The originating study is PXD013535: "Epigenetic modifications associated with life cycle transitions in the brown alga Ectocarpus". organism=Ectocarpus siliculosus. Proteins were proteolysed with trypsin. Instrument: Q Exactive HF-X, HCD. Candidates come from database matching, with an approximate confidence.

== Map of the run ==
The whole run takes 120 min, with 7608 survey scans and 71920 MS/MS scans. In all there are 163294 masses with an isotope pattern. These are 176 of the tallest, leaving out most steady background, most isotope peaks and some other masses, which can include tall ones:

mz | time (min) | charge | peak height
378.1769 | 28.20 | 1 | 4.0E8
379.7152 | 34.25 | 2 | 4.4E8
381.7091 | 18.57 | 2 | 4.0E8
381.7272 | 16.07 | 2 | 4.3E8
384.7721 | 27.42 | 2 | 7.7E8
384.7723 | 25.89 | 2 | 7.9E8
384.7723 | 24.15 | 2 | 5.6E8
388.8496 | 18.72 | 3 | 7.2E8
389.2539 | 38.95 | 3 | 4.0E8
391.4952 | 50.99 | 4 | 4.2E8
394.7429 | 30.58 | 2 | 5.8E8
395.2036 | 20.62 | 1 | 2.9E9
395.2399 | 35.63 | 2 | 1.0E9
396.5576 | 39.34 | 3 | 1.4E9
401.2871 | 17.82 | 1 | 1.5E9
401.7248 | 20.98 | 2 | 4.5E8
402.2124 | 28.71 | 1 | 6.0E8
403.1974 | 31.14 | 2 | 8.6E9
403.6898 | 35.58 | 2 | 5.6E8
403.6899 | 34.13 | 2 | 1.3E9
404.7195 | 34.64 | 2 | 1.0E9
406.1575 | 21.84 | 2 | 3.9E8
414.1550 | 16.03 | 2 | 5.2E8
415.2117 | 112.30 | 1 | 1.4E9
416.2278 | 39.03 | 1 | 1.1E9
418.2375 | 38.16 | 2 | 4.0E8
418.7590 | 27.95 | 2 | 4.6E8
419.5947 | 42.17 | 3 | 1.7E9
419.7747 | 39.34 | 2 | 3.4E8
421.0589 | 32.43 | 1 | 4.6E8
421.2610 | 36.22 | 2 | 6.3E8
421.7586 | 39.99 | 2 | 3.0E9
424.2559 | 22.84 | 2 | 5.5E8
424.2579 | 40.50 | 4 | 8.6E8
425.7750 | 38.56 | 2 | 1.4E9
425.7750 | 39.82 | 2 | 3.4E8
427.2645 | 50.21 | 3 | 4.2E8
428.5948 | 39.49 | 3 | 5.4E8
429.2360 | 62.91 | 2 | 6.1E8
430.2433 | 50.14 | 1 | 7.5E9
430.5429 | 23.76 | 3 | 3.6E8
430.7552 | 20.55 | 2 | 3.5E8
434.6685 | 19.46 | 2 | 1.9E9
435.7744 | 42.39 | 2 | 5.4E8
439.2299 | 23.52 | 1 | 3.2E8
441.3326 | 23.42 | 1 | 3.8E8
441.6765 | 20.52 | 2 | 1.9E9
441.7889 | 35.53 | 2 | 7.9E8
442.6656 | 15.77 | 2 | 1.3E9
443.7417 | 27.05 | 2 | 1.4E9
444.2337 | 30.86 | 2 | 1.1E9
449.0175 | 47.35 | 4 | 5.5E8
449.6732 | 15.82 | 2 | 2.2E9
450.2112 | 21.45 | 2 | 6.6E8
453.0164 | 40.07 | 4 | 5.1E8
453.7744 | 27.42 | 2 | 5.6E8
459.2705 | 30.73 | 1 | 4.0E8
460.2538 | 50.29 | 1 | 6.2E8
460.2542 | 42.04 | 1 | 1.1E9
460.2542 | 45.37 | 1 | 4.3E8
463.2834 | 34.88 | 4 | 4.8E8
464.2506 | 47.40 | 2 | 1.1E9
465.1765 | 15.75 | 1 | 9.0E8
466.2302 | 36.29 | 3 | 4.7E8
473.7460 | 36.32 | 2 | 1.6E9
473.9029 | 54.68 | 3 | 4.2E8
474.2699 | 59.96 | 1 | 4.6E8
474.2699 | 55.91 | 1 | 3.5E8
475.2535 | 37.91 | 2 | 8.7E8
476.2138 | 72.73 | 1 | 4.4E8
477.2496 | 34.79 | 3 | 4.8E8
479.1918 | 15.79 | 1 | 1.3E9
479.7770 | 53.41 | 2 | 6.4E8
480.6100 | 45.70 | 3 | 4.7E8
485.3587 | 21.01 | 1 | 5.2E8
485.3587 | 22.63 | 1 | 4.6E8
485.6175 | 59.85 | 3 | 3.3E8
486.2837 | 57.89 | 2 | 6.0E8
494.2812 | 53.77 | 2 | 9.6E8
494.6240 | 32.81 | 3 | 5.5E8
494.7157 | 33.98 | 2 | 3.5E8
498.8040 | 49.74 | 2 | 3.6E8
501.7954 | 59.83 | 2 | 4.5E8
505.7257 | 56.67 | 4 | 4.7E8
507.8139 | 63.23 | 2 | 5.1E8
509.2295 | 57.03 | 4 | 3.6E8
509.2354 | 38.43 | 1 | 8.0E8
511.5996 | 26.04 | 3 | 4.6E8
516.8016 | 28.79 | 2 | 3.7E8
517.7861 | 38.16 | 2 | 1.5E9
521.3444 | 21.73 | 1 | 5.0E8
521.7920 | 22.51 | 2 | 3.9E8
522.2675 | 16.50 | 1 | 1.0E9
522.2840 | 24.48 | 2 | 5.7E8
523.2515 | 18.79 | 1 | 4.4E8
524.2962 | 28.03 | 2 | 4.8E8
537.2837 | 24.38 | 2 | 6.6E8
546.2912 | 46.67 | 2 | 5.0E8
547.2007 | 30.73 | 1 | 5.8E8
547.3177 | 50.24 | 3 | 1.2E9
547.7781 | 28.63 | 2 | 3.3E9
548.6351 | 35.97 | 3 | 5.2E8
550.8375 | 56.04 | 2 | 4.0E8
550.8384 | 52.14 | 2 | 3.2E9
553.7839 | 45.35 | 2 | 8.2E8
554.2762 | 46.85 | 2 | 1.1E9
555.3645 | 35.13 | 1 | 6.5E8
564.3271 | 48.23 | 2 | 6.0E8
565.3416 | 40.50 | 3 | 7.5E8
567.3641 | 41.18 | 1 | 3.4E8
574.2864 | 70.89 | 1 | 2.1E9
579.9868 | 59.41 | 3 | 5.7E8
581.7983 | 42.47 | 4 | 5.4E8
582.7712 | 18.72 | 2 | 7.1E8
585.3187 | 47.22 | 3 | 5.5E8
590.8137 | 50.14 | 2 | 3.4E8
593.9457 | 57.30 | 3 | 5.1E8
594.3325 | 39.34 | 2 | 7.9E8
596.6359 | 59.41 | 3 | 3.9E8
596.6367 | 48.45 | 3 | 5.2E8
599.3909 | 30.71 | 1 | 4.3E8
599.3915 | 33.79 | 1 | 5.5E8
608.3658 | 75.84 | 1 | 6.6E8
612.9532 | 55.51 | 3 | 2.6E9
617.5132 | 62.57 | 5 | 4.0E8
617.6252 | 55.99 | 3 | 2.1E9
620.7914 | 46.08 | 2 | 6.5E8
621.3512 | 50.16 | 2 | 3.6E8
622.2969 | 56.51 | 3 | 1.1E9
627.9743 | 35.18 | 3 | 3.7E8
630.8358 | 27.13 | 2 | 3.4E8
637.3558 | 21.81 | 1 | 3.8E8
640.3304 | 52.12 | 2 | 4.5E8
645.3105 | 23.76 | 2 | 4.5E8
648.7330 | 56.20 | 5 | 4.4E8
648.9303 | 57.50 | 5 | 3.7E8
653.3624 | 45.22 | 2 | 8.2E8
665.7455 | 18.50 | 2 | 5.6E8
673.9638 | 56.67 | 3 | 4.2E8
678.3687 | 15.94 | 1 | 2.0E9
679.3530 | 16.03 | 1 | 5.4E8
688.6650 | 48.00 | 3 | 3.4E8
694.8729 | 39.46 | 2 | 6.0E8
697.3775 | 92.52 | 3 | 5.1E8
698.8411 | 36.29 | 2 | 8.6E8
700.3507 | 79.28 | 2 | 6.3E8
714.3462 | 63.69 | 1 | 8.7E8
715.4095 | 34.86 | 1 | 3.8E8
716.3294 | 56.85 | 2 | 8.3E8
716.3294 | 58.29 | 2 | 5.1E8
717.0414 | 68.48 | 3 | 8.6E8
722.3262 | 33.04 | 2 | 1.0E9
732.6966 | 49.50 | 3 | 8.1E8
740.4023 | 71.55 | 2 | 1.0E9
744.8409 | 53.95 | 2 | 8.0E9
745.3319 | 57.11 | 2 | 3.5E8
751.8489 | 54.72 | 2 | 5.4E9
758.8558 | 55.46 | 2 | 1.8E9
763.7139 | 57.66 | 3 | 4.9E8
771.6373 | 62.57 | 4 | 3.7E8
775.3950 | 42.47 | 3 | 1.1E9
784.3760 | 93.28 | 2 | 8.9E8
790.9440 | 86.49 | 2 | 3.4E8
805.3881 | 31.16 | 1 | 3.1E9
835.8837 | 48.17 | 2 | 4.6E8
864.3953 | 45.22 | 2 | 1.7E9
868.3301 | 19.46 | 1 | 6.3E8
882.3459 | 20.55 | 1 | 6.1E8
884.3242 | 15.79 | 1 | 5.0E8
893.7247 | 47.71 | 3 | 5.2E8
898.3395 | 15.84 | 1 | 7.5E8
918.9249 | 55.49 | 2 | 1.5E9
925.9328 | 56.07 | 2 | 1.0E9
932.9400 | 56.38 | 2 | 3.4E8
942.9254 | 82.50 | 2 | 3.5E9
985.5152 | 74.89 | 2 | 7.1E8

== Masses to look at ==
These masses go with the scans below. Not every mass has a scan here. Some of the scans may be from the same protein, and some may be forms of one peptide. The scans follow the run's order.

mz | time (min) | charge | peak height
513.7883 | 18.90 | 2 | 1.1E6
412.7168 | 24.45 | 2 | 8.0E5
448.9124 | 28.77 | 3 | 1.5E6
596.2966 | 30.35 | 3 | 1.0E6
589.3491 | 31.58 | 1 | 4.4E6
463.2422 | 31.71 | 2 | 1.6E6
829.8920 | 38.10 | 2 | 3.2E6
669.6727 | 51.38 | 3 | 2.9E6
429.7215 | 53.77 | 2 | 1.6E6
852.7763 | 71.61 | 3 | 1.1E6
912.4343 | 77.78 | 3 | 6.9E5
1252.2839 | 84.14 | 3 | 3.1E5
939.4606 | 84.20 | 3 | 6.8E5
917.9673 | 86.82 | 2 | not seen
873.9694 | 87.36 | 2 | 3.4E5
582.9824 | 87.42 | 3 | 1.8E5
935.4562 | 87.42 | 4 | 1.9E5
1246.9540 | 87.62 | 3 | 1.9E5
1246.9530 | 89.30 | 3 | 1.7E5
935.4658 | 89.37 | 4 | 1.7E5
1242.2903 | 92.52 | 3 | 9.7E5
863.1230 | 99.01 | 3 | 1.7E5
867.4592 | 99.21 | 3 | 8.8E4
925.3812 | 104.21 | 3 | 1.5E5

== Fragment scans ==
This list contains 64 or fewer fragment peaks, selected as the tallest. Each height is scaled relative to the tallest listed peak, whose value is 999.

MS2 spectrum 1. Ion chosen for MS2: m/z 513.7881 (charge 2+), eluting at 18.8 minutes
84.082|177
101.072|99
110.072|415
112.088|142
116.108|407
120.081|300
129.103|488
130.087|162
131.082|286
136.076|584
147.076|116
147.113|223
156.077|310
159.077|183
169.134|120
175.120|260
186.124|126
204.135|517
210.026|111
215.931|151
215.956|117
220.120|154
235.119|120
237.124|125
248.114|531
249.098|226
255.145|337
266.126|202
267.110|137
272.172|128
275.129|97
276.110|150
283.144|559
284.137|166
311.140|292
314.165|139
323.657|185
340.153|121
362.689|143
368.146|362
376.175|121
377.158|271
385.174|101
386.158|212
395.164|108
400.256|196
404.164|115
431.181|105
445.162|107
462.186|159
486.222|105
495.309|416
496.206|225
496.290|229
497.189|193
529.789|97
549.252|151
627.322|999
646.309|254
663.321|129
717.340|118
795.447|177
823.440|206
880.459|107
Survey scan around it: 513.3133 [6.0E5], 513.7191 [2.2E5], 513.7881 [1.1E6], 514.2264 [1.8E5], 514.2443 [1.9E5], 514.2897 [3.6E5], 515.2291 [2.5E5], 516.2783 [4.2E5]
Annotation: y1 +K 147.113, y2 +G 204.135, y4 +PV 400.256, b6 627.322, b6²⁺ 314.165, b7²⁺ +P 362.689, b8 +V 823.440, b9 +G 880.459, y1-H2O 129.103, y1-NH3 130.087, y2-H2O 186.124, a8 795.447, imm(K-NH3) 84.082, imm(R-NH3) 112.088
Proposed sequence: RAPSTNPVGK
Certainty: 60%
Also possible: none in contention

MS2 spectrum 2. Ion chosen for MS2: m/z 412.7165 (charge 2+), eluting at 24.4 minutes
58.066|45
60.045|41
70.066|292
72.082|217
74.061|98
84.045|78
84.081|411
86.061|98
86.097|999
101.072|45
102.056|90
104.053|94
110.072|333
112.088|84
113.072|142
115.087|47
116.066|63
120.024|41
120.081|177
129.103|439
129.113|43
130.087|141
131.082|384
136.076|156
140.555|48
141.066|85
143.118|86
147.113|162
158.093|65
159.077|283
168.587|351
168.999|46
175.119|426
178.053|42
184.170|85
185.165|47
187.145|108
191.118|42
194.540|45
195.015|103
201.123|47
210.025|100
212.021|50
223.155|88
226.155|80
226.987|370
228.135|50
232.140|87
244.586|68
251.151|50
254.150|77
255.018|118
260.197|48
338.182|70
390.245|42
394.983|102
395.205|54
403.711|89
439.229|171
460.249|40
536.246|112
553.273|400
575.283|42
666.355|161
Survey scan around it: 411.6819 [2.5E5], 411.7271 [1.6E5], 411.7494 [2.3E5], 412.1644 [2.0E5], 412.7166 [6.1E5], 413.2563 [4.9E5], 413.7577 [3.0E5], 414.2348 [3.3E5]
Annotation: y1 +R 175.119, y2 +Y 338.182, y3 +T 439.229, y4 +N 553.273, y5 +L 666.355, b2 +GT 159.077, y1-NH3 158.093, y4-NH3 536.246, b2-H2O 141.066, b3-H2O 254.150, a2 131.082, p-H2O²⁺ 403.711, imm(T) 74.061, imm(L/I) 86.097, imm(R-NH3) 112.088, imm(R) 129.113, imm(Y) 136.076
Proposed sequence: GTLNTYR
Certainty: 90%
Also possible: none in contention

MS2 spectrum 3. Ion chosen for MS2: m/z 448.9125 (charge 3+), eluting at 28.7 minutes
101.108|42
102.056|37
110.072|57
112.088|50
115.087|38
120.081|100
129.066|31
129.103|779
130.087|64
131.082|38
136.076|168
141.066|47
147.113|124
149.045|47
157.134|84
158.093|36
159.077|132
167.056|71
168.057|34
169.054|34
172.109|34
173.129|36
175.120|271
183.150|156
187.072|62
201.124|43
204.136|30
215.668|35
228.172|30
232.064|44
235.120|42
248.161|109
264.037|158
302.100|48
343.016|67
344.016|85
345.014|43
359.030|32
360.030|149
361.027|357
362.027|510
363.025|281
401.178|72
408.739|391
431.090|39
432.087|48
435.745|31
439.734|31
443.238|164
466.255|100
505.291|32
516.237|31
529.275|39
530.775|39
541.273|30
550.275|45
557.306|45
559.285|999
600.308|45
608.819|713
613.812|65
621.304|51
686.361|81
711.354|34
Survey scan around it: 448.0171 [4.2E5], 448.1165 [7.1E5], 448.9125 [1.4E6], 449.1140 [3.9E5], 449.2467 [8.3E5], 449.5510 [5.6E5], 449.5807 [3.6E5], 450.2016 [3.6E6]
Annotation: y1 +R 175.120, y7²⁺ 408.739, y8²⁺ +D 466.255, y9²⁺ +E 530.775, y10²⁺ +G 559.285, y11²⁺ +V 608.819, b2 +KV 228.172, y1-NH3 158.093, y6-NH3 686.361, y10-H2O²⁺ 550.275, y11-NH3²⁺ 600.308, a1 101.108, p-NH3³⁺ 443.238, int GED 302.100, imm(E) 102.056, imm(R-NH3) 112.088
Proposed sequence: KVGEDLGSLRDR
Certainty: 99%
Also possible: none in contention

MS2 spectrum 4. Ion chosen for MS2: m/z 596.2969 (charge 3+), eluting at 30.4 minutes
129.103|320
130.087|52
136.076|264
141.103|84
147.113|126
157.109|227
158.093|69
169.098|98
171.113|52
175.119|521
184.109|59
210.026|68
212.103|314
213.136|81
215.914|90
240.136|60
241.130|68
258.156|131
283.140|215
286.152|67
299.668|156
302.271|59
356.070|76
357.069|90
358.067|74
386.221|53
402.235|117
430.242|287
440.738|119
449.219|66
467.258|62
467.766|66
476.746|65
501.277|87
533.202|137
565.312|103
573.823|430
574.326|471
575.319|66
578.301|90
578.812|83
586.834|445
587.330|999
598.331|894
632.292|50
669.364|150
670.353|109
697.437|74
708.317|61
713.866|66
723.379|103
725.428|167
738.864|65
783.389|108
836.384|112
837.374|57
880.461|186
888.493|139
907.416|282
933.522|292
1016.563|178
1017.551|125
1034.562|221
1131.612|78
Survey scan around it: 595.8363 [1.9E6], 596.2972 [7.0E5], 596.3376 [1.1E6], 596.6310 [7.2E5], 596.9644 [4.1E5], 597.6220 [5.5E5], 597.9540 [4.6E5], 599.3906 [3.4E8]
Annotation: y1 +R 175.119, y4 +PGT 430.242, y5 +A 501.277, y6 +P 598.331, y6²⁺ 299.668, y7 +A 669.364, y9 +PN 880.461, y9²⁺ 440.738, b6 708.317, b8 +AG 836.384, b9 +A 907.416, y1-H2O 157.109, y1-NH3 158.093, y2-H2O 258.156, b2-H2O 240.136, int APN 283.140, imm(Y) 136.076
Proposed sequence: KESAYEAGAPNAPAPGTR
Certainty: 90%
Also possible: none in contention

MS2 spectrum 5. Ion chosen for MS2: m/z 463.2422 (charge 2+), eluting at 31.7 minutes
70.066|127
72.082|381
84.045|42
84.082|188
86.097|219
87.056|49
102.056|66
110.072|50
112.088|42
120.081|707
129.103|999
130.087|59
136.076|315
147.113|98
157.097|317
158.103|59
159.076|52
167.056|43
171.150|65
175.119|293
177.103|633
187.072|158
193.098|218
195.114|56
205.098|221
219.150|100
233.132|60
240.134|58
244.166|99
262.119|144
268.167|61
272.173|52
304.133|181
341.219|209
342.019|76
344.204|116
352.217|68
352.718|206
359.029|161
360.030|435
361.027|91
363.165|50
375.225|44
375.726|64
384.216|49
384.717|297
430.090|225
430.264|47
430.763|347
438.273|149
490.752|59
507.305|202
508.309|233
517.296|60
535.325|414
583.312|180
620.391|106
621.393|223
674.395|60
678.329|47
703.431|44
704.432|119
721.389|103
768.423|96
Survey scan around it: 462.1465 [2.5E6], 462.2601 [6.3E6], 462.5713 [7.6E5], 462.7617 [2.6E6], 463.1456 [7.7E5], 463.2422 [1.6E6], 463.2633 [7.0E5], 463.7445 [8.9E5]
Annotation: y1 +K 147.113, y2 +P 244.166, y3 +P 341.219, y4 +P 438.273, y5 +P 535.325, y5²⁺ 268.167, y7 +GE 721.389, b2 +GF 205.098, b3 +G 262.119, y1-H2O 129.103, y1-NH3 130.087, a2 177.103, imm(P) 70.066, imm(E-H2O) 84.045, imm(K-NH3) 84.082, imm(E) 102.056, imm(F) 120.081
Proposed sequence: GFGEPPPPK
Certainty: 99%
Also possible: none in contention

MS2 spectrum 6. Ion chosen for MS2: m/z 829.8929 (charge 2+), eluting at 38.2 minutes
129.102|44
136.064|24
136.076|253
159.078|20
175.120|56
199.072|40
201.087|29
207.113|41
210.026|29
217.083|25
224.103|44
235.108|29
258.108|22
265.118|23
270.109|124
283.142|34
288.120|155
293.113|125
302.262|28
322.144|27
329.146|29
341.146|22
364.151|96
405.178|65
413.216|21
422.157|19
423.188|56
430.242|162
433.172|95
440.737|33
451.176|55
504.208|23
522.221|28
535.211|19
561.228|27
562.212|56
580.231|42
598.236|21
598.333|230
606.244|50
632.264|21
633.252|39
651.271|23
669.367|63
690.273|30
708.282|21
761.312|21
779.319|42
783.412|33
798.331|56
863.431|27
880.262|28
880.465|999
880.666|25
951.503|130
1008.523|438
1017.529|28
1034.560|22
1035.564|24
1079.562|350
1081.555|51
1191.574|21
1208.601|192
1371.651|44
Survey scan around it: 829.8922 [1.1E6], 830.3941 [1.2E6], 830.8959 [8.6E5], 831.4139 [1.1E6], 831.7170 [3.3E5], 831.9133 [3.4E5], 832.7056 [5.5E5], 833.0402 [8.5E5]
Relative to scan 4, this peptide measures about 128.10 Da lighter. Shared peaks include that scan's y1, y4, y6, y7, y9 and y9²⁺. Shifted by that mass: scan 4's b6 to 580.231 (b5 here), b8 to 708.282 (b7 here), b9 to 779.319 (b8 here).
Annotation: y1 +R 175.120, y4 +PGT 430.242, y6 +PA 598.333, y7 +A 669.367, y8 +N 783.412, y9 +P 880.465, y9²⁺ 440.737, y10 +A 951.503, y11 +G 1008.523, y12 +A 1079.562, y13 +E 1208.601, y14 +Y 1371.651, b2 +ES 217.083, b3 +A 288.120, b4 +Y 451.176, b5 +E 580.231, b6 +A 651.271, b7 +G 708.282, b8 +A 779.319, y4-NH3 413.216, y9-NH3 863.431, y13-NH3 1191.574, b2-H2O 199.072, b3-H2O 270.109, b4-H2O 433.172, b5-H2O 562.212, b6-H2O 633.252, b7-H2O 690.273, b8-H2O 761.312, a4 423.188, int SA 159.078, int EA 201.087, int AY-CO 207.113, int AY 235.108, int EAG 258.108, int YE-CO 265.118, int APN 283.142, int YE 293.113, int EAGA 329.146, int AYE 364.151, imm(Y) 136.076
Proposed sequence: ESAYEAGAPNAPAPGTR
Certainty: 99%
Also possible: none in contention

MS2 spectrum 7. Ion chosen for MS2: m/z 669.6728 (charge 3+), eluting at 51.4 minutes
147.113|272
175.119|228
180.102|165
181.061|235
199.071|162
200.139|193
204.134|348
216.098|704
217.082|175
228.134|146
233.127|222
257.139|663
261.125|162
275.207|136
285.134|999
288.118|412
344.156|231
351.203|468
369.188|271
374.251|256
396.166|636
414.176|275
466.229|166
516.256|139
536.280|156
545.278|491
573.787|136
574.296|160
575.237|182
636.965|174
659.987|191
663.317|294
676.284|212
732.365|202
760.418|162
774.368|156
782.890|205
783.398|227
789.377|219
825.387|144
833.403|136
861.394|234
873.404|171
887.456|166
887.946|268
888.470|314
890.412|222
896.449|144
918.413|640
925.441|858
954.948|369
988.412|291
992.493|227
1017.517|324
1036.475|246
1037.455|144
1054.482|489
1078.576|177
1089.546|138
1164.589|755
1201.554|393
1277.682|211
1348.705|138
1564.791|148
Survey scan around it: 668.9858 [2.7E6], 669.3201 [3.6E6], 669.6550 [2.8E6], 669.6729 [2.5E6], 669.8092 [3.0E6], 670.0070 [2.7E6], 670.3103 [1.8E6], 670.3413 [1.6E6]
Annotation: y1 +K 147.113, y2 +K 275.207, y6 760.418, y7 +Q 888.470, y8 +E 1017.517, y9 +F 1164.589, y10 +I 1277.682, y11 +A 1348.705, y13 +SE 1564.791, y13²⁺ 782.890, y15²⁺ +QV 896.449, b2 +SQ 216.098, b3 +Q 344.156, y9-H2O²⁺ 573.787, y15-H2O²⁺ 887.456, y15-NH3²⁺ 887.946, b2-NH3 199.071, int SEA 288.118, y13²⁺ isotope 783.398
Proposed sequence: SQQVSEAIFEQEENLKK
Certainty: 99%
Also possible: none in contention
Probably co-isolated: HFEPTNFDFGK, 2+, precursor 669.81. Ions: y2 204.134, b2 285.134, y3 351.203, b3 414.176, y4 466.229, y8 925.441, b8 988.412, y9 1054.482, y10 1201.554

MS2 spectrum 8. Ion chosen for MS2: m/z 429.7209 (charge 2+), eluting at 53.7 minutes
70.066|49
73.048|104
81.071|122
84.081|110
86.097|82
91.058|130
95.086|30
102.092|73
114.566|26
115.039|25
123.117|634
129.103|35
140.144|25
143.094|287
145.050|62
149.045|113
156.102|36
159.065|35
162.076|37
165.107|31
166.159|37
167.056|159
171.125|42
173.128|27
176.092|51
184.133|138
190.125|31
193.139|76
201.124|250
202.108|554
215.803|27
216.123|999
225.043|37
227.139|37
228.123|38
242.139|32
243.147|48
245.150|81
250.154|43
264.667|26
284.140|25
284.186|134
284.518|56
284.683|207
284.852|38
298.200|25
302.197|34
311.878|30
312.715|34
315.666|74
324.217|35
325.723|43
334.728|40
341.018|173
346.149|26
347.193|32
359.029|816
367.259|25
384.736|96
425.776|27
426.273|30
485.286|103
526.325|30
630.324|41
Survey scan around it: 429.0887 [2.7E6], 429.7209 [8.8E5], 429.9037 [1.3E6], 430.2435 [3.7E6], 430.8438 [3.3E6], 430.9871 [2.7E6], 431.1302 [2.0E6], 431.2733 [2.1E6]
Annotation: none
Proposed sequence: unknown

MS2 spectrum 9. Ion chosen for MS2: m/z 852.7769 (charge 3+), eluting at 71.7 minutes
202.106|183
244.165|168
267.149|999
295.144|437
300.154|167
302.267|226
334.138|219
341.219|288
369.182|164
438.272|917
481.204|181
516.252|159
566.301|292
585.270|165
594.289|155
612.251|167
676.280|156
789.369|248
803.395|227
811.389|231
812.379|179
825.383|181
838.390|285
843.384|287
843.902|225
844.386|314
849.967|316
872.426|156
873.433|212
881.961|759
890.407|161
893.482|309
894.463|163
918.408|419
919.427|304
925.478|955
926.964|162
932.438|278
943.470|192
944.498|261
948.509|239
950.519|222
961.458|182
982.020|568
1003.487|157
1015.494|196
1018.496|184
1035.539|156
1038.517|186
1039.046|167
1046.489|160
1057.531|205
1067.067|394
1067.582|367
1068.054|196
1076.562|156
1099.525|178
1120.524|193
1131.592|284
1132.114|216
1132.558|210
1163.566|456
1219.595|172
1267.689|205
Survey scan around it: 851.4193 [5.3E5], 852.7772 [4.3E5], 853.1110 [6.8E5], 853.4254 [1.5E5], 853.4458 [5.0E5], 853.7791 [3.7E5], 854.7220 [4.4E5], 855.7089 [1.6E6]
Annotation: y2 +PK 244.165, y3 +P 341.219, y4 +P 438.272, y9 948.509, y18²⁺ 925.478, y19²⁺ +L 982.020, y21²⁺ +GL 1067.067, y22²⁺ +E 1131.592, b2 +FF 295.144, b4 +EG 481.204, b5 +L 594.289, b17²⁺ 881.961, y18-CH4SO²⁺ 893.482, b17-NH3²⁺ 873.433, a2 267.149, a5 566.301, int EGL 300.154, int FEG 334.138
Proposed sequence: FFEGLLSPVNTAGM[Oxidation]KGPEINPPPK
Certainty: 90%
Also possible: none in contention

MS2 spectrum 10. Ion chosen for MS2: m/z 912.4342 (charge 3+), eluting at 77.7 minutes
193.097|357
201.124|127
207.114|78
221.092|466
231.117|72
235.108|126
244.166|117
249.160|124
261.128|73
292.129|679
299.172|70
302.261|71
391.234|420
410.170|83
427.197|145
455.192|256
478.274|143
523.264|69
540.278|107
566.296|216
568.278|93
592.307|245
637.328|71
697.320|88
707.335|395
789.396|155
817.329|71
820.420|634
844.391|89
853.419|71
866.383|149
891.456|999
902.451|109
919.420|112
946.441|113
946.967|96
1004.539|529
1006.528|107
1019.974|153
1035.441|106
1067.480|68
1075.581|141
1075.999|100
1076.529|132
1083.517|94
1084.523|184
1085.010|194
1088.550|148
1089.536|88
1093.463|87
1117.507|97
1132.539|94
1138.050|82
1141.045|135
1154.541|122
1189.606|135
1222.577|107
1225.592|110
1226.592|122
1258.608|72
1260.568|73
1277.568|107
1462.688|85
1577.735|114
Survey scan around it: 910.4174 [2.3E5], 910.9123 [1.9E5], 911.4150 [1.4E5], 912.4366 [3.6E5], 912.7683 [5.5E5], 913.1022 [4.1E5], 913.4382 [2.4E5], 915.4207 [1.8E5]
Annotation: y3 +PFK 391.234, y4 +S 478.274, y5 +N 592.307, y6 +D 707.335, y7 +L 820.420, y8 +A 891.456, y9 +L 1004.539, y10 +A 1075.581, y11 +N 1189.606, y15 1577.735, y16²⁺ +K 853.419, y18²⁺ +AD 946.441, y19²⁺ +F 1019.974, y20²⁺ +E 1084.523, y21²⁺ +I 1141.045, y22²⁺ +Y 1222.577, b2 +GY 221.092, b3 +A 292.129, b4 +Y 455.192, b5 +I 568.278, b6 +E 697.320, b7 +F 844.391, b16²⁺ 866.383, y20-NH3²⁺ 1075.999, y21-NH3²⁺ 1132.539, a2 193.097, a4 427.197, a5 540.278, int YA-CO 207.114, int YA 235.108, int NAL 299.172
Proposed sequence: GYAYIEFADKDGSENALALDNSPFK
Certainty: 99%
Also possible: none in contention

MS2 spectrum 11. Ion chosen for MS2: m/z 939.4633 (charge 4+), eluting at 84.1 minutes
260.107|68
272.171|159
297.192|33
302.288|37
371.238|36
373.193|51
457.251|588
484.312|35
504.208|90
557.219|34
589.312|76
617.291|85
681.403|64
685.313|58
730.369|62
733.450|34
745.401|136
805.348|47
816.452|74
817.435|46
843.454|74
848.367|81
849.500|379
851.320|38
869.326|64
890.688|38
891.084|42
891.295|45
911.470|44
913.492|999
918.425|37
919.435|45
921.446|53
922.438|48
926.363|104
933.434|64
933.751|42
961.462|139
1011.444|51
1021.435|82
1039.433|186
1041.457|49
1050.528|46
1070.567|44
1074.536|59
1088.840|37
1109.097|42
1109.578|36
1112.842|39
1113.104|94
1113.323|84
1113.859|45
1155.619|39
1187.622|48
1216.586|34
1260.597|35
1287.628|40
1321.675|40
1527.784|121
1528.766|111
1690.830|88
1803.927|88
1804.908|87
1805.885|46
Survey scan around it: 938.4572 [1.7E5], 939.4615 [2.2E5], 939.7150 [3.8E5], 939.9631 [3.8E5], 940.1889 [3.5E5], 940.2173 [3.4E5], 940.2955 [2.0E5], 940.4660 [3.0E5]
Annotation: y2 +PR 272.171, y3 +V 371.238, y5 +M[Oxidation]A 589.312, y7 +GV 745.401, y8 +A 816.452, y9 +P 913.492, y9²⁺ 457.251, b8 869.326, b9 +G 926.363, b10 +I 1039.433, y7-CH4SO 681.403, y12-NH3 1287.628, y22-NH3²⁺ 1155.619, b8-H2O 851.320, b10-H2O 1021.435, a10 1011.444, int KPA 297.192, int PEYN 504.208, int PAGTDD 557.219, int PEYNI 617.291
Proposed sequence: AYEEM[Oxidation]SAAGIPEYNILIKPAGTDDYLPAGVM[Oxidation]AVPR
Certainty: 90%
Also possible: none in contention

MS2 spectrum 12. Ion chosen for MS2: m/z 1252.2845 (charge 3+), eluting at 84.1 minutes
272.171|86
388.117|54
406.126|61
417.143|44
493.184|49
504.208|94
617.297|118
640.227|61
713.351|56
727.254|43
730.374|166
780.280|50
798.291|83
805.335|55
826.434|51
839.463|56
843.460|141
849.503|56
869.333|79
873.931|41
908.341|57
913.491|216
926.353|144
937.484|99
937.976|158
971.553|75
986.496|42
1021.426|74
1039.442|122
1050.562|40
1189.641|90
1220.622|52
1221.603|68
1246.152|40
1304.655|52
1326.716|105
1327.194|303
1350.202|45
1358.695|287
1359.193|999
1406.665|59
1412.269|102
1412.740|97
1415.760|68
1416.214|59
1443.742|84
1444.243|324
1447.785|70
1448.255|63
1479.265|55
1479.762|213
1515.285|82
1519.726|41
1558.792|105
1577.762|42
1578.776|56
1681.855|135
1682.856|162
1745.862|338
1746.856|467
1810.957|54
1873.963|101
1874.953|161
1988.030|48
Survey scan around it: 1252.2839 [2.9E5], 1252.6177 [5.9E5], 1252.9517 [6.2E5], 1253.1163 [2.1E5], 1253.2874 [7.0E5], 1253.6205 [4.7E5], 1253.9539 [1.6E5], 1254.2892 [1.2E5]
The same neutral mass as scan 11, at another charge and at about the same time. Shared peaks include scan 11's b8, b9, b10, y2 and y9.
Annotation: y2 +PR 272.171, y9 913.491, y11 +YL 1189.641, y12 +D 1304.655, y15 +GTD 1577.762, y17 +PA 1745.862, y18 +K 1873.963, y18²⁺ 937.484, y20²⁺ +LI 1050.562, y25²⁺ 1358.695, y27²⁺ +GI 1443.742, y28²⁺ +A 1479.265, b4 493.184, b5 +M[Oxidation] 640.227, b6 +S 727.254, b7 +A 798.291, b8 +A 869.333, b9 +G 926.353, b10 +I 1039.442, y17-CH4SO 1681.855, y25-NH3²⁺ 1350.202, b7-H2O 780.280, b8-CH4SO 805.335, b9-H2O 908.341, b10-H2O 1021.426, int EEM[Oxidation]-H2O 388.117, int EEM[Oxidation] 406.126, int PEYN 504.208, int PEYNIL 730.374, y15 isotope 1578.776, y17-CH4SO isotope 1682.856, y17 isotope 1746.856, y18 isotope 1874.953
Proposed sequence: AYEEM[Oxidation]SAAGIPEYNILIKPAGTDDYLPAGVM[Oxidation]AVPR
Certainty: 90%
Also possible: none in contention

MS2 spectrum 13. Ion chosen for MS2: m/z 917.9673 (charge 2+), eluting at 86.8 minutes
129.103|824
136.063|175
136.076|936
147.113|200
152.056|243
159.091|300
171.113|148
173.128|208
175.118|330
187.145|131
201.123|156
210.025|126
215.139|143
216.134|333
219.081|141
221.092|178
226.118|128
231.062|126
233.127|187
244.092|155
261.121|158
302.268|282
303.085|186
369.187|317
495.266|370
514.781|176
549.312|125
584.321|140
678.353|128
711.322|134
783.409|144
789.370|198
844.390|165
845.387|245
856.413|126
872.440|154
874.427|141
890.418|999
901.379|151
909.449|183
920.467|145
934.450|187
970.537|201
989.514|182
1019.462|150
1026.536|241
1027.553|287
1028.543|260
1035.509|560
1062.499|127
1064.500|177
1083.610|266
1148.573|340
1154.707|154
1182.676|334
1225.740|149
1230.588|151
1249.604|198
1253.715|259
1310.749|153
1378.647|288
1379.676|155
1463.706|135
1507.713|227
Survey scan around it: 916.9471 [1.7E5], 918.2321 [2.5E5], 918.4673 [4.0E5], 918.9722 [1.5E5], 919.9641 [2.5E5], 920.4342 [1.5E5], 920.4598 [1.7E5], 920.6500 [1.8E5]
Annotation: none
Proposed sequence: not identified

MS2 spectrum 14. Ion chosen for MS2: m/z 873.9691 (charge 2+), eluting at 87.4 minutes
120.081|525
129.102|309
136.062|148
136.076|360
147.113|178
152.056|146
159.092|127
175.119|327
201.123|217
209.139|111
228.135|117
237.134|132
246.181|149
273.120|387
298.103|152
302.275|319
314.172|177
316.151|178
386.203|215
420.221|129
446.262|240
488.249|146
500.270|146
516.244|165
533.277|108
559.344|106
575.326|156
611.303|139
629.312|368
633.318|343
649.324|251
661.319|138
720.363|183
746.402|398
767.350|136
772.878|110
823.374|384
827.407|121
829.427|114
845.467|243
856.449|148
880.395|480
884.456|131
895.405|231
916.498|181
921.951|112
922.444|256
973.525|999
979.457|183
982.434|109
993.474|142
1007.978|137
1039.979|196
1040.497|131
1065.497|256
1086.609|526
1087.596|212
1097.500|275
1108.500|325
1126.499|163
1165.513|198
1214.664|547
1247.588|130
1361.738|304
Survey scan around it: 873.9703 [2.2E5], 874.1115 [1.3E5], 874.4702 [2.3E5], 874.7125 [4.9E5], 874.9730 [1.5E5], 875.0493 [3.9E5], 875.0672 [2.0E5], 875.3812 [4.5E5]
Annotation: y1 +R 175.119, y6 633.318, y7 +L 746.402, y8 +V 845.467, y9 +A 916.498, y10 +G 973.525, y11 +L 1086.609, y12 +Q 1214.664, y13 +F 1361.738, b3 +TGN 273.120, b4 +L 386.203, b5 +F 533.277, b5-NH3 516.244, b9-H2O 884.456, int GAV 228.135, imm(F) 120.081
Proposed sequence: TGNLFQLGAVLGC[Carbamidomethyl]AAVR
Certainty: 99%
Also possible: none in contention

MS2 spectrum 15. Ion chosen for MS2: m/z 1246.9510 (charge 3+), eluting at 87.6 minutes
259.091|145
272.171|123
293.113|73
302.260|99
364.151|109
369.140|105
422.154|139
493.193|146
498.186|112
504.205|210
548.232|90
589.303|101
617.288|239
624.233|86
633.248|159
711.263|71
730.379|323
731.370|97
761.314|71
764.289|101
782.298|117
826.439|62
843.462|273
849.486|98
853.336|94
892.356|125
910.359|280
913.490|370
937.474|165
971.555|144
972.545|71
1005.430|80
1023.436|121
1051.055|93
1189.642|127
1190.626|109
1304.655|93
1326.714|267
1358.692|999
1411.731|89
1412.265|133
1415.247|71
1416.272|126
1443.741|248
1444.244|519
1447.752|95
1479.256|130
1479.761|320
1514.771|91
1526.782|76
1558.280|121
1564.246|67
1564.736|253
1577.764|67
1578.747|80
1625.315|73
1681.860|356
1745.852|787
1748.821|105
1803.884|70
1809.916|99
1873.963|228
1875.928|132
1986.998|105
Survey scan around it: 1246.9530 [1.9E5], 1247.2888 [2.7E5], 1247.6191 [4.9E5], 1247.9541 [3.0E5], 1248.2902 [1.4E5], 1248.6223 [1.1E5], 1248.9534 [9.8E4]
Against scan 11, the neutral mass is about 15.99 Da lighter. Recurring here: that scan's y2, y5 and y9. Shifted by that mass: scan 11's b8 to 853.336, b9 to 910.359, b10 to 1023.436.
Annotation: y2 +PR 272.171, y5 +M[Oxidation]AV 589.303, y9 913.490, y11 +YL 1189.642, y12 +D 1304.655, y15 +GTD 1577.764, y17 +PA 1745.852, y18 +K 1873.963, y18²⁺ 937.474, y19 +I 1986.998, y25²⁺ 1358.692, y26²⁺ +I 1415.247, y27²⁺ +G 1443.741, y28²⁺ +A 1479.256, y29²⁺ +A 1514.771, y30²⁺ +S 1558.280, b3 +AYE 364.151, b4 +E 493.193, b5 +M 624.233, b6 +S 711.263, b7 +A 782.298, b8 +A 853.336, b9 +G 910.359, b10 +I 1023.436, y9-CH4SO 849.486, b7-H2O 764.289, b9-H2O 892.356, b10-H2O 1005.430, int EE 259.091, int YE 293.113, int YEE 422.154, int PEYN 504.205, int PEYNI 617.288, int PEYNIL 730.379, y27²⁺ isotope 1444.244, y28²⁺ isotope 1479.761
Proposed sequence: AYEEMSAAGIPEYNILIKPAGTDDYLPAGVM[Oxidation]AVPR
Certainty: 99%
Also possible: none in contention

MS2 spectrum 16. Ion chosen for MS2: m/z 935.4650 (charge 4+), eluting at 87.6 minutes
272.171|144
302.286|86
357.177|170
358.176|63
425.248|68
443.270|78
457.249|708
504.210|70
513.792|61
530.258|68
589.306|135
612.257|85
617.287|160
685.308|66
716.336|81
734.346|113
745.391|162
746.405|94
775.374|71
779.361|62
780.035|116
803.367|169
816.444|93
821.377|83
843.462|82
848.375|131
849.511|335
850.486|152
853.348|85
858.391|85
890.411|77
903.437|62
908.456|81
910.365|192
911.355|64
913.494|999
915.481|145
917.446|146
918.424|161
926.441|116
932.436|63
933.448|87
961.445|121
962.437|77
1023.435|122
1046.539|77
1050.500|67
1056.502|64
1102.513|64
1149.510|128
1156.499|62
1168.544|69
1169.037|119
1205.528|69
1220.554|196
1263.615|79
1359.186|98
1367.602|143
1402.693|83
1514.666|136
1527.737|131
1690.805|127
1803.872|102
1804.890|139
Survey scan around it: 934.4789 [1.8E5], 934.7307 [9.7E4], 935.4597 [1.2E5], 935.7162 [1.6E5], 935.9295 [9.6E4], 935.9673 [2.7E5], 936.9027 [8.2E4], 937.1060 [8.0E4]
Same neutral mass as scan 15, at another charge and at about the same time. Shared peaks include scan 15's b8, b9, b10, y2, y5 and y9.
Annotation: y2 +PR 272.171, y5 +M[Oxidation]AV 589.306, y7 +GV 745.391, y8 +A 816.444, y9 +P 913.494, y9²⁺ 457.249, y10²⁺ +L 513.792, b8 853.348, b9 +G 910.365, b10 +I 1023.435, y4-NH3 425.248, y13-NH3 1402.693, int PEYN 504.210
Proposed sequence: AYEEMSAAGIPEYNILIKPAGTDDYLPAGVM[Oxidation]AVPR
Certainty: 90%
Also possible: none in contention

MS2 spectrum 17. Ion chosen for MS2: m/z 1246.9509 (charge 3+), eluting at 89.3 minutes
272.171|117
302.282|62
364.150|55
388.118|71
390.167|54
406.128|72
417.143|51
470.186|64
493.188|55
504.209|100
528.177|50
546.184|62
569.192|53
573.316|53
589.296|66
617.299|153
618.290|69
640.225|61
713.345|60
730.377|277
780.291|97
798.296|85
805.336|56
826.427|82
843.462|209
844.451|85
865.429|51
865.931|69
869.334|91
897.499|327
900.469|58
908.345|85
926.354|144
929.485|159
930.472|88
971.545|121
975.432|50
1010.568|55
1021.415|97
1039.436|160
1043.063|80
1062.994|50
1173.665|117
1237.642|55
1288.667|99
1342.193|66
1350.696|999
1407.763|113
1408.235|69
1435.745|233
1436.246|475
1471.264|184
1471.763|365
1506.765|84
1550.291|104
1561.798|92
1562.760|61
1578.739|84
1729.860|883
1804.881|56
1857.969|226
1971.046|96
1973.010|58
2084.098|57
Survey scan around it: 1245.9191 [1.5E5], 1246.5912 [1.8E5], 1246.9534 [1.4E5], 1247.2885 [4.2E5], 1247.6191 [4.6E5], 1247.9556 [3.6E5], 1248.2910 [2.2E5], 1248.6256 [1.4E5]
Same precursor as scan 15, but 2 min later. A modification may sit on another residue here, which would move the fragments between the two sites. The peaks in common include that scan's b3, b4 and y2.
Annotation: y2 +PR 272.171, y5 +MAV 573.316, y9 897.499, y10 +L 1010.568, y11 +Y 1173.665, y12 +D 1288.667, y15 +GTD 1561.798, y17 +PA 1729.860, y17²⁺ 865.429, y18 +K 1857.969, y18²⁺ 929.485, y19 +I 1971.046, y20 +L 2084.098, y23²⁺ +YNI 1237.642, y25²⁺ +PE 1350.696, y27²⁺ +GI 1435.745, y28²⁺ +A 1471.264, y30²⁺ +SA 1550.291, b3 +AYE 364.150, b4 +E 493.188, b5 +M[Oxidation] 640.225, b7 +SA 798.296, b8 +A 869.334, b9 +G 926.354, b10 +I 1039.436, y25-NH3²⁺ 1342.193, b7-H2O 780.291, b8-CH4SO 805.336, b9-H2O 908.345, b10-H2O 1021.415, int EEM[Oxidation]-H2O 388.118, int PEY 390.167, int EEM[Oxidation] 406.128, int PEYN 504.209, int YEEM[Oxidation] 569.192, int PEYNIL 730.377, y17²⁺ isotope 865.931, y27²⁺ isotope 1436.246, y28²⁺ isotope 1471.763
Proposed sequence: AYEEM[Oxidation]SAAGIPEYNILIKPAGTDDYLPAGVMAVPR
Certainty: 99%
Also possible: none in contention

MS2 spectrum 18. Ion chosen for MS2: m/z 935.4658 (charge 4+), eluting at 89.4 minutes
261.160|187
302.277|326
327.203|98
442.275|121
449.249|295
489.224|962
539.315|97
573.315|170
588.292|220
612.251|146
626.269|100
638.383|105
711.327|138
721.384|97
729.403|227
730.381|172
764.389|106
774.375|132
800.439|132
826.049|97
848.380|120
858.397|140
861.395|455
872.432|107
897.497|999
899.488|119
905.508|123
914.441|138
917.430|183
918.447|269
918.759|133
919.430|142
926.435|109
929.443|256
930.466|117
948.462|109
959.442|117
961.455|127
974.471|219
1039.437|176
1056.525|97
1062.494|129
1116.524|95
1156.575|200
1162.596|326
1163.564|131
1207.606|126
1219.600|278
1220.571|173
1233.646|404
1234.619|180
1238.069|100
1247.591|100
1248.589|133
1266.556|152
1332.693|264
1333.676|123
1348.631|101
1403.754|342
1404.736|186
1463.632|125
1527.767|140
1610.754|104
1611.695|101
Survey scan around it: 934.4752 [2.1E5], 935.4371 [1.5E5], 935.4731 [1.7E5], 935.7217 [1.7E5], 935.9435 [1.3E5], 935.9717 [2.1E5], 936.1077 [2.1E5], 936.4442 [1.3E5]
The same neutral mass as scan 17, in a different charge state and at about the same time. Recurring here: scan 17's b10, y5 and y9.
Annotation: y4 442.275, y5 +M 573.315, y7 +GV 729.403, y8 +A 800.439, y9 +P 897.497, y9²⁺ 449.249, b10 1039.437
Proposed sequence: AYEEM[Oxidation]SAAGIPEYNILIKPAGTDDYLPAGVMAVPR
Certainty: 60%
Also possible: none in contention

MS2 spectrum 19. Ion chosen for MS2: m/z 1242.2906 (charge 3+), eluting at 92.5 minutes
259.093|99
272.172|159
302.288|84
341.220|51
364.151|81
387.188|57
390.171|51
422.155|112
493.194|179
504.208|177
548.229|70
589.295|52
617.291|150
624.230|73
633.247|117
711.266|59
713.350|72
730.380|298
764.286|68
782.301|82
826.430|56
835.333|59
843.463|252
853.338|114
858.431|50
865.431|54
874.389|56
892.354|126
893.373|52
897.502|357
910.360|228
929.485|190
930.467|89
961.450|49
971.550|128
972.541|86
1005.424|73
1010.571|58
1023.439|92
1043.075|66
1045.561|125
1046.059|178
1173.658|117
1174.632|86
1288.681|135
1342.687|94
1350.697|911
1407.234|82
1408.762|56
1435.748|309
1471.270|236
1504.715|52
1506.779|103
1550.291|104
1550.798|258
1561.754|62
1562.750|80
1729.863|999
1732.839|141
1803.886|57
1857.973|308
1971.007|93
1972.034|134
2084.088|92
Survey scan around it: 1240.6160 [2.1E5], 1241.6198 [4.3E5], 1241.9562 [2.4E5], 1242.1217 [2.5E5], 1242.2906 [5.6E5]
Annotation: y2 +PR 272.172, y9 897.502, y10 +L 1010.571, y11 +Y 1173.658, y12 +D 1288.681, y15 +GTD 1561.754, y17 +PA 1729.863, y17²⁺ 865.431, y18 +K 1857.973, y18²⁺ 929.485, y19 +I 1971.007, y20 +L 2084.088, y25²⁺ 1350.697, y26²⁺ +I 1407.234, y27²⁺ +G 1435.748, y28²⁺ +A 1471.270, y29²⁺ +A 1506.779, y30²⁺ +S 1550.291, b3 +AYE 364.151, b4 +E 493.194, b5 +M 624.230, b6 +S 711.266, b7 +A 782.301, b8 +A 853.338, b9 +G 910.360, b10 +I 1023.439, b7-H2O 764.286, b8-H2O 835.333, b9-H2O 892.354, b10-H2O 1005.424, int EE 259.093, int NIL 341.220, int YEE 422.155, int PEYN 504.208, int PEYNI 617.291, int PEYNIL 730.380, y30²⁺ isotope 1550.798, y15 isotope 1562.750
Proposed sequence: AYEEMSAAGIPEYNILIKPAGTDDYLPAGVMAVPR selected as M+2
Certainty: 99%
Also possible: none in contention

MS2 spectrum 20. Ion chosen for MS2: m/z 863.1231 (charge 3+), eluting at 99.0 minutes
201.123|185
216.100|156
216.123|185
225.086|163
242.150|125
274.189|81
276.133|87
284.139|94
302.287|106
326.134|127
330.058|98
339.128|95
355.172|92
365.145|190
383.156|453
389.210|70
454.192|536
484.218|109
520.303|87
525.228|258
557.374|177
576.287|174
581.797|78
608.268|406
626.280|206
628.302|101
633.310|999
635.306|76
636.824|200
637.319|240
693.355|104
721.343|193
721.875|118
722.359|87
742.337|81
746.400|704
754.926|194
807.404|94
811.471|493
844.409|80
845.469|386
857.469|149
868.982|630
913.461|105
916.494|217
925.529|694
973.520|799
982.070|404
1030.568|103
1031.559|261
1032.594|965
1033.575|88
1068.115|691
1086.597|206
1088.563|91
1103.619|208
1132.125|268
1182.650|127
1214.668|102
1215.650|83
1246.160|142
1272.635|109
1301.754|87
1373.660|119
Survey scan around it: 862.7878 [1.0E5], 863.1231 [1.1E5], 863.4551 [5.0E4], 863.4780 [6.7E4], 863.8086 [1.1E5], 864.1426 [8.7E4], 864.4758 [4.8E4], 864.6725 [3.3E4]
Annotation: y2 +VR 274.189, y5 +C[Carbamidomethyl]AA 576.287, y6 +G 633.310, y7 +L 746.400, y8 +V 845.469, y9 +A 916.494, y10 +G 973.520, y11 +L 1086.597, y12 +Q 1214.668, b14²⁺ 807.404, a2 201.123, int LGA 242.150, int PWA 355.172, int PWAE 484.218
Proposed sequence: DLPWAEKTGNLFQLGAVLGC[Carbamidomethyl]AAVR selected as M+1
Certainty: 90%
Also possible: none in contention

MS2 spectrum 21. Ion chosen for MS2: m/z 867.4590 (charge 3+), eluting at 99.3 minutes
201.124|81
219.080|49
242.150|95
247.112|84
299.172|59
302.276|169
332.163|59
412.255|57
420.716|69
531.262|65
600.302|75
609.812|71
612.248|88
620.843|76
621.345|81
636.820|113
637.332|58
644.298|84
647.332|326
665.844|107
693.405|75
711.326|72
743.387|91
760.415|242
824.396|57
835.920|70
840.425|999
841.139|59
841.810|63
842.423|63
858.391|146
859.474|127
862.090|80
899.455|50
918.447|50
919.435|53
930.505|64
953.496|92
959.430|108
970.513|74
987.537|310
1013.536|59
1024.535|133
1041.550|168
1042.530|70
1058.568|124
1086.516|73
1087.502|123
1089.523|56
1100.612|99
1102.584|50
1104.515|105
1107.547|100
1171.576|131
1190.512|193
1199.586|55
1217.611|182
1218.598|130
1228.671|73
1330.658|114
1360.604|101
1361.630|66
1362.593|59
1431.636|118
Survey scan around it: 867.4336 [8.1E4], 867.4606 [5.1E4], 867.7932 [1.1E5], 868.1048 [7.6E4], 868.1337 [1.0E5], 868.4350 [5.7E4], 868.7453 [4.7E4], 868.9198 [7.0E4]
Annotation: y6 647.332, y7 +L 760.415, y8 +V 859.474, y9 +A 930.505, y10 +G 987.537, y11 +L 1100.612, y12 +Q 1228.671, b7 840.425, b7²⁺ 420.716, b15²⁺ 835.920, y7-NH3 743.387, y10-NH3 970.513, a2 201.124, int LGA 242.150, int QLG 299.172
Proposed sequence: DLPWAEKTGNLFQLGAVLGC[Carbamidomethyl]AAVR[Methyl]
Certainty: 90%
Also possible: none in contention

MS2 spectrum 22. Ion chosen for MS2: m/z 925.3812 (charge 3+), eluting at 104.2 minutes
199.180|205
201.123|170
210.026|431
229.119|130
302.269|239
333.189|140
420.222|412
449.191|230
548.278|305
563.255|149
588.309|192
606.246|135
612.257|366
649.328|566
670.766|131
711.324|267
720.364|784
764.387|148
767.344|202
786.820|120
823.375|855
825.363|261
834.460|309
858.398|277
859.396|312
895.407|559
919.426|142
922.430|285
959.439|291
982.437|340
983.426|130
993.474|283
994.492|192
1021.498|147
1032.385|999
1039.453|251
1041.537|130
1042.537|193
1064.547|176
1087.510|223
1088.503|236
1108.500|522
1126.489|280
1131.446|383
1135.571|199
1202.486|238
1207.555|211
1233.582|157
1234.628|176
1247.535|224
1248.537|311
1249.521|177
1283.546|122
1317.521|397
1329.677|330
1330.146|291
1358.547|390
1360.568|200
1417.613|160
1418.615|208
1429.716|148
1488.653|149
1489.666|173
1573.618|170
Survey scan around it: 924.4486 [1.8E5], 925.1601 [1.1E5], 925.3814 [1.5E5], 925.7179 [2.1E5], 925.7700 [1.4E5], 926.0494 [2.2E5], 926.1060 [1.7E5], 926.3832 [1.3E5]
Annotation: none
Proposed sequence: none found

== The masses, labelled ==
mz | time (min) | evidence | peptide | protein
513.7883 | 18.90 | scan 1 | RAPSTNPVGK (uncertain) | Uncharacterized protein (D7FX62), if the peptide is right
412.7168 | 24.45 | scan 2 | GTLNTYR | N-acetyltransferase domain-containing protein (D7FJC5)
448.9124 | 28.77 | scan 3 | KVGEDLGSLRDR | N-acetyltransferase domain-containing protein (D7FJC5)
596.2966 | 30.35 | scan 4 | KESAYEAGAPNAPAPGTR | N-acetyltransferase domain-containing protein (D7FJC5)
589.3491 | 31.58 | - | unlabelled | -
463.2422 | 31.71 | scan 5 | GFGEPPPPK | Uncharacterized protein (D7FX62)
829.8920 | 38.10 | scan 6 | ESAYEAGAPNAPAPGTR | N-acetyltransferase domain-containing protein (D7FJC5)
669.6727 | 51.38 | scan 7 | SQQVSEAIFEQEENLKK | Uncharacterized protein (D7FX62)
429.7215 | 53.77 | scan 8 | unlabelled | -
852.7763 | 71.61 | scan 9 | FFEGLLSPVNTAGM[Oxidation]KGPEINPPPK | Uncharacterized protein (D7FX62)
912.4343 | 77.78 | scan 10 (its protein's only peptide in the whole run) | GYAYIEFADKDGSENALALDNSPFK | Similar to Polyadenylate-binding protein 2 (Poly(A)-binding protein 2) (Poly(A)-binding protein II) (PABII) (Polyadenylate-binding nuclear protein 1) (Nuclear poly(A)-binding protein 1) (D7FLM6) (rests on one peptide)
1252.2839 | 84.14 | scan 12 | AYEEM[Oxidation]SAAGIPEYNILIKPAGTDDYLPAGVM[Oxidation]AVPR | Uncharacterized protein (D7FX62)
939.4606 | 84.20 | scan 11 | AYEEM[Oxidation]SAAGIPEYNILIKPAGTDDYLPAGVM[Oxidation]AVPR | Uncharacterized protein (D7FX62)
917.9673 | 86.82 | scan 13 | unlabelled | -
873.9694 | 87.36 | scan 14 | TGNLFQLGAVLGC[Carbamidomethyl]AAVR | N-acetyltransferase domain-containing protein (D7FJC5)
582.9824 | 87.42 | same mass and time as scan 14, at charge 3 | TGNLFQLGAVLGC[Carbamidomethyl]AAVR | N-acetyltransferase domain-containing protein (D7FJC5)
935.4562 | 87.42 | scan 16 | AYEEMSAAGIPEYNILIKPAGTDDYLPAGVM[Oxidation]AVPR | Uncharacterized protein (D7FX62)
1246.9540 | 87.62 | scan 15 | AYEEMSAAGIPEYNILIKPAGTDDYLPAGVM[Oxidation]AVPR | Uncharacterized protein (D7FX62)
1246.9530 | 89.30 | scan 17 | AYEEM[Oxidation]SAAGIPEYNILIKPAGTDDYLPAGVMAVPR | Uncharacterized protein (D7FX62)
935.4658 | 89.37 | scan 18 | AYEEM[Oxidation]SAAGIPEYNILIKPAGTDDYLPAGVMAVPR (uncertain) | Uncharacterized protein (D7FX62), if the peptide is right
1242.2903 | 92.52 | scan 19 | AYEEMSAAGIPEYNILIKPAGTDDYLPAGVMAVPR selected as M+2 | Uncharacterized protein (D7FX62)
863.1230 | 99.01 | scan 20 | DLPWAEKTGNLFQLGAVLGC[Carbamidomethyl]AAVR selected as M+1 | N-acetyltransferase domain-containing protein (D7FJC5)
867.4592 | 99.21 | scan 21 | DLPWAEKTGNLFQLGAVLGC[Carbamidomethyl]AAVR[Methyl] | N-acetyltransferase domain-containing protein (D7FJC5)
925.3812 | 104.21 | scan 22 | unlabelled | -

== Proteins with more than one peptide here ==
- Scans 2, 3, 4, 6, 14, 20 and 21: 6 peptides of N-acetyltransferase domain-containing protein (Esi_0133_0004, D7FJC5). These scans cover residues 129-135, 168-209 and 248-259 of its 320 residues.
- Scans 5, 7, 9, 11, 12, 15, 16, 17 and 19: 4 peptides of Uncharacterized protein (Esi_0032_0127, D7FX62). These scans cover residues 50-58, 77-128 and 173-196 of its 196 residues. Scans 1 and 18 may belong here too.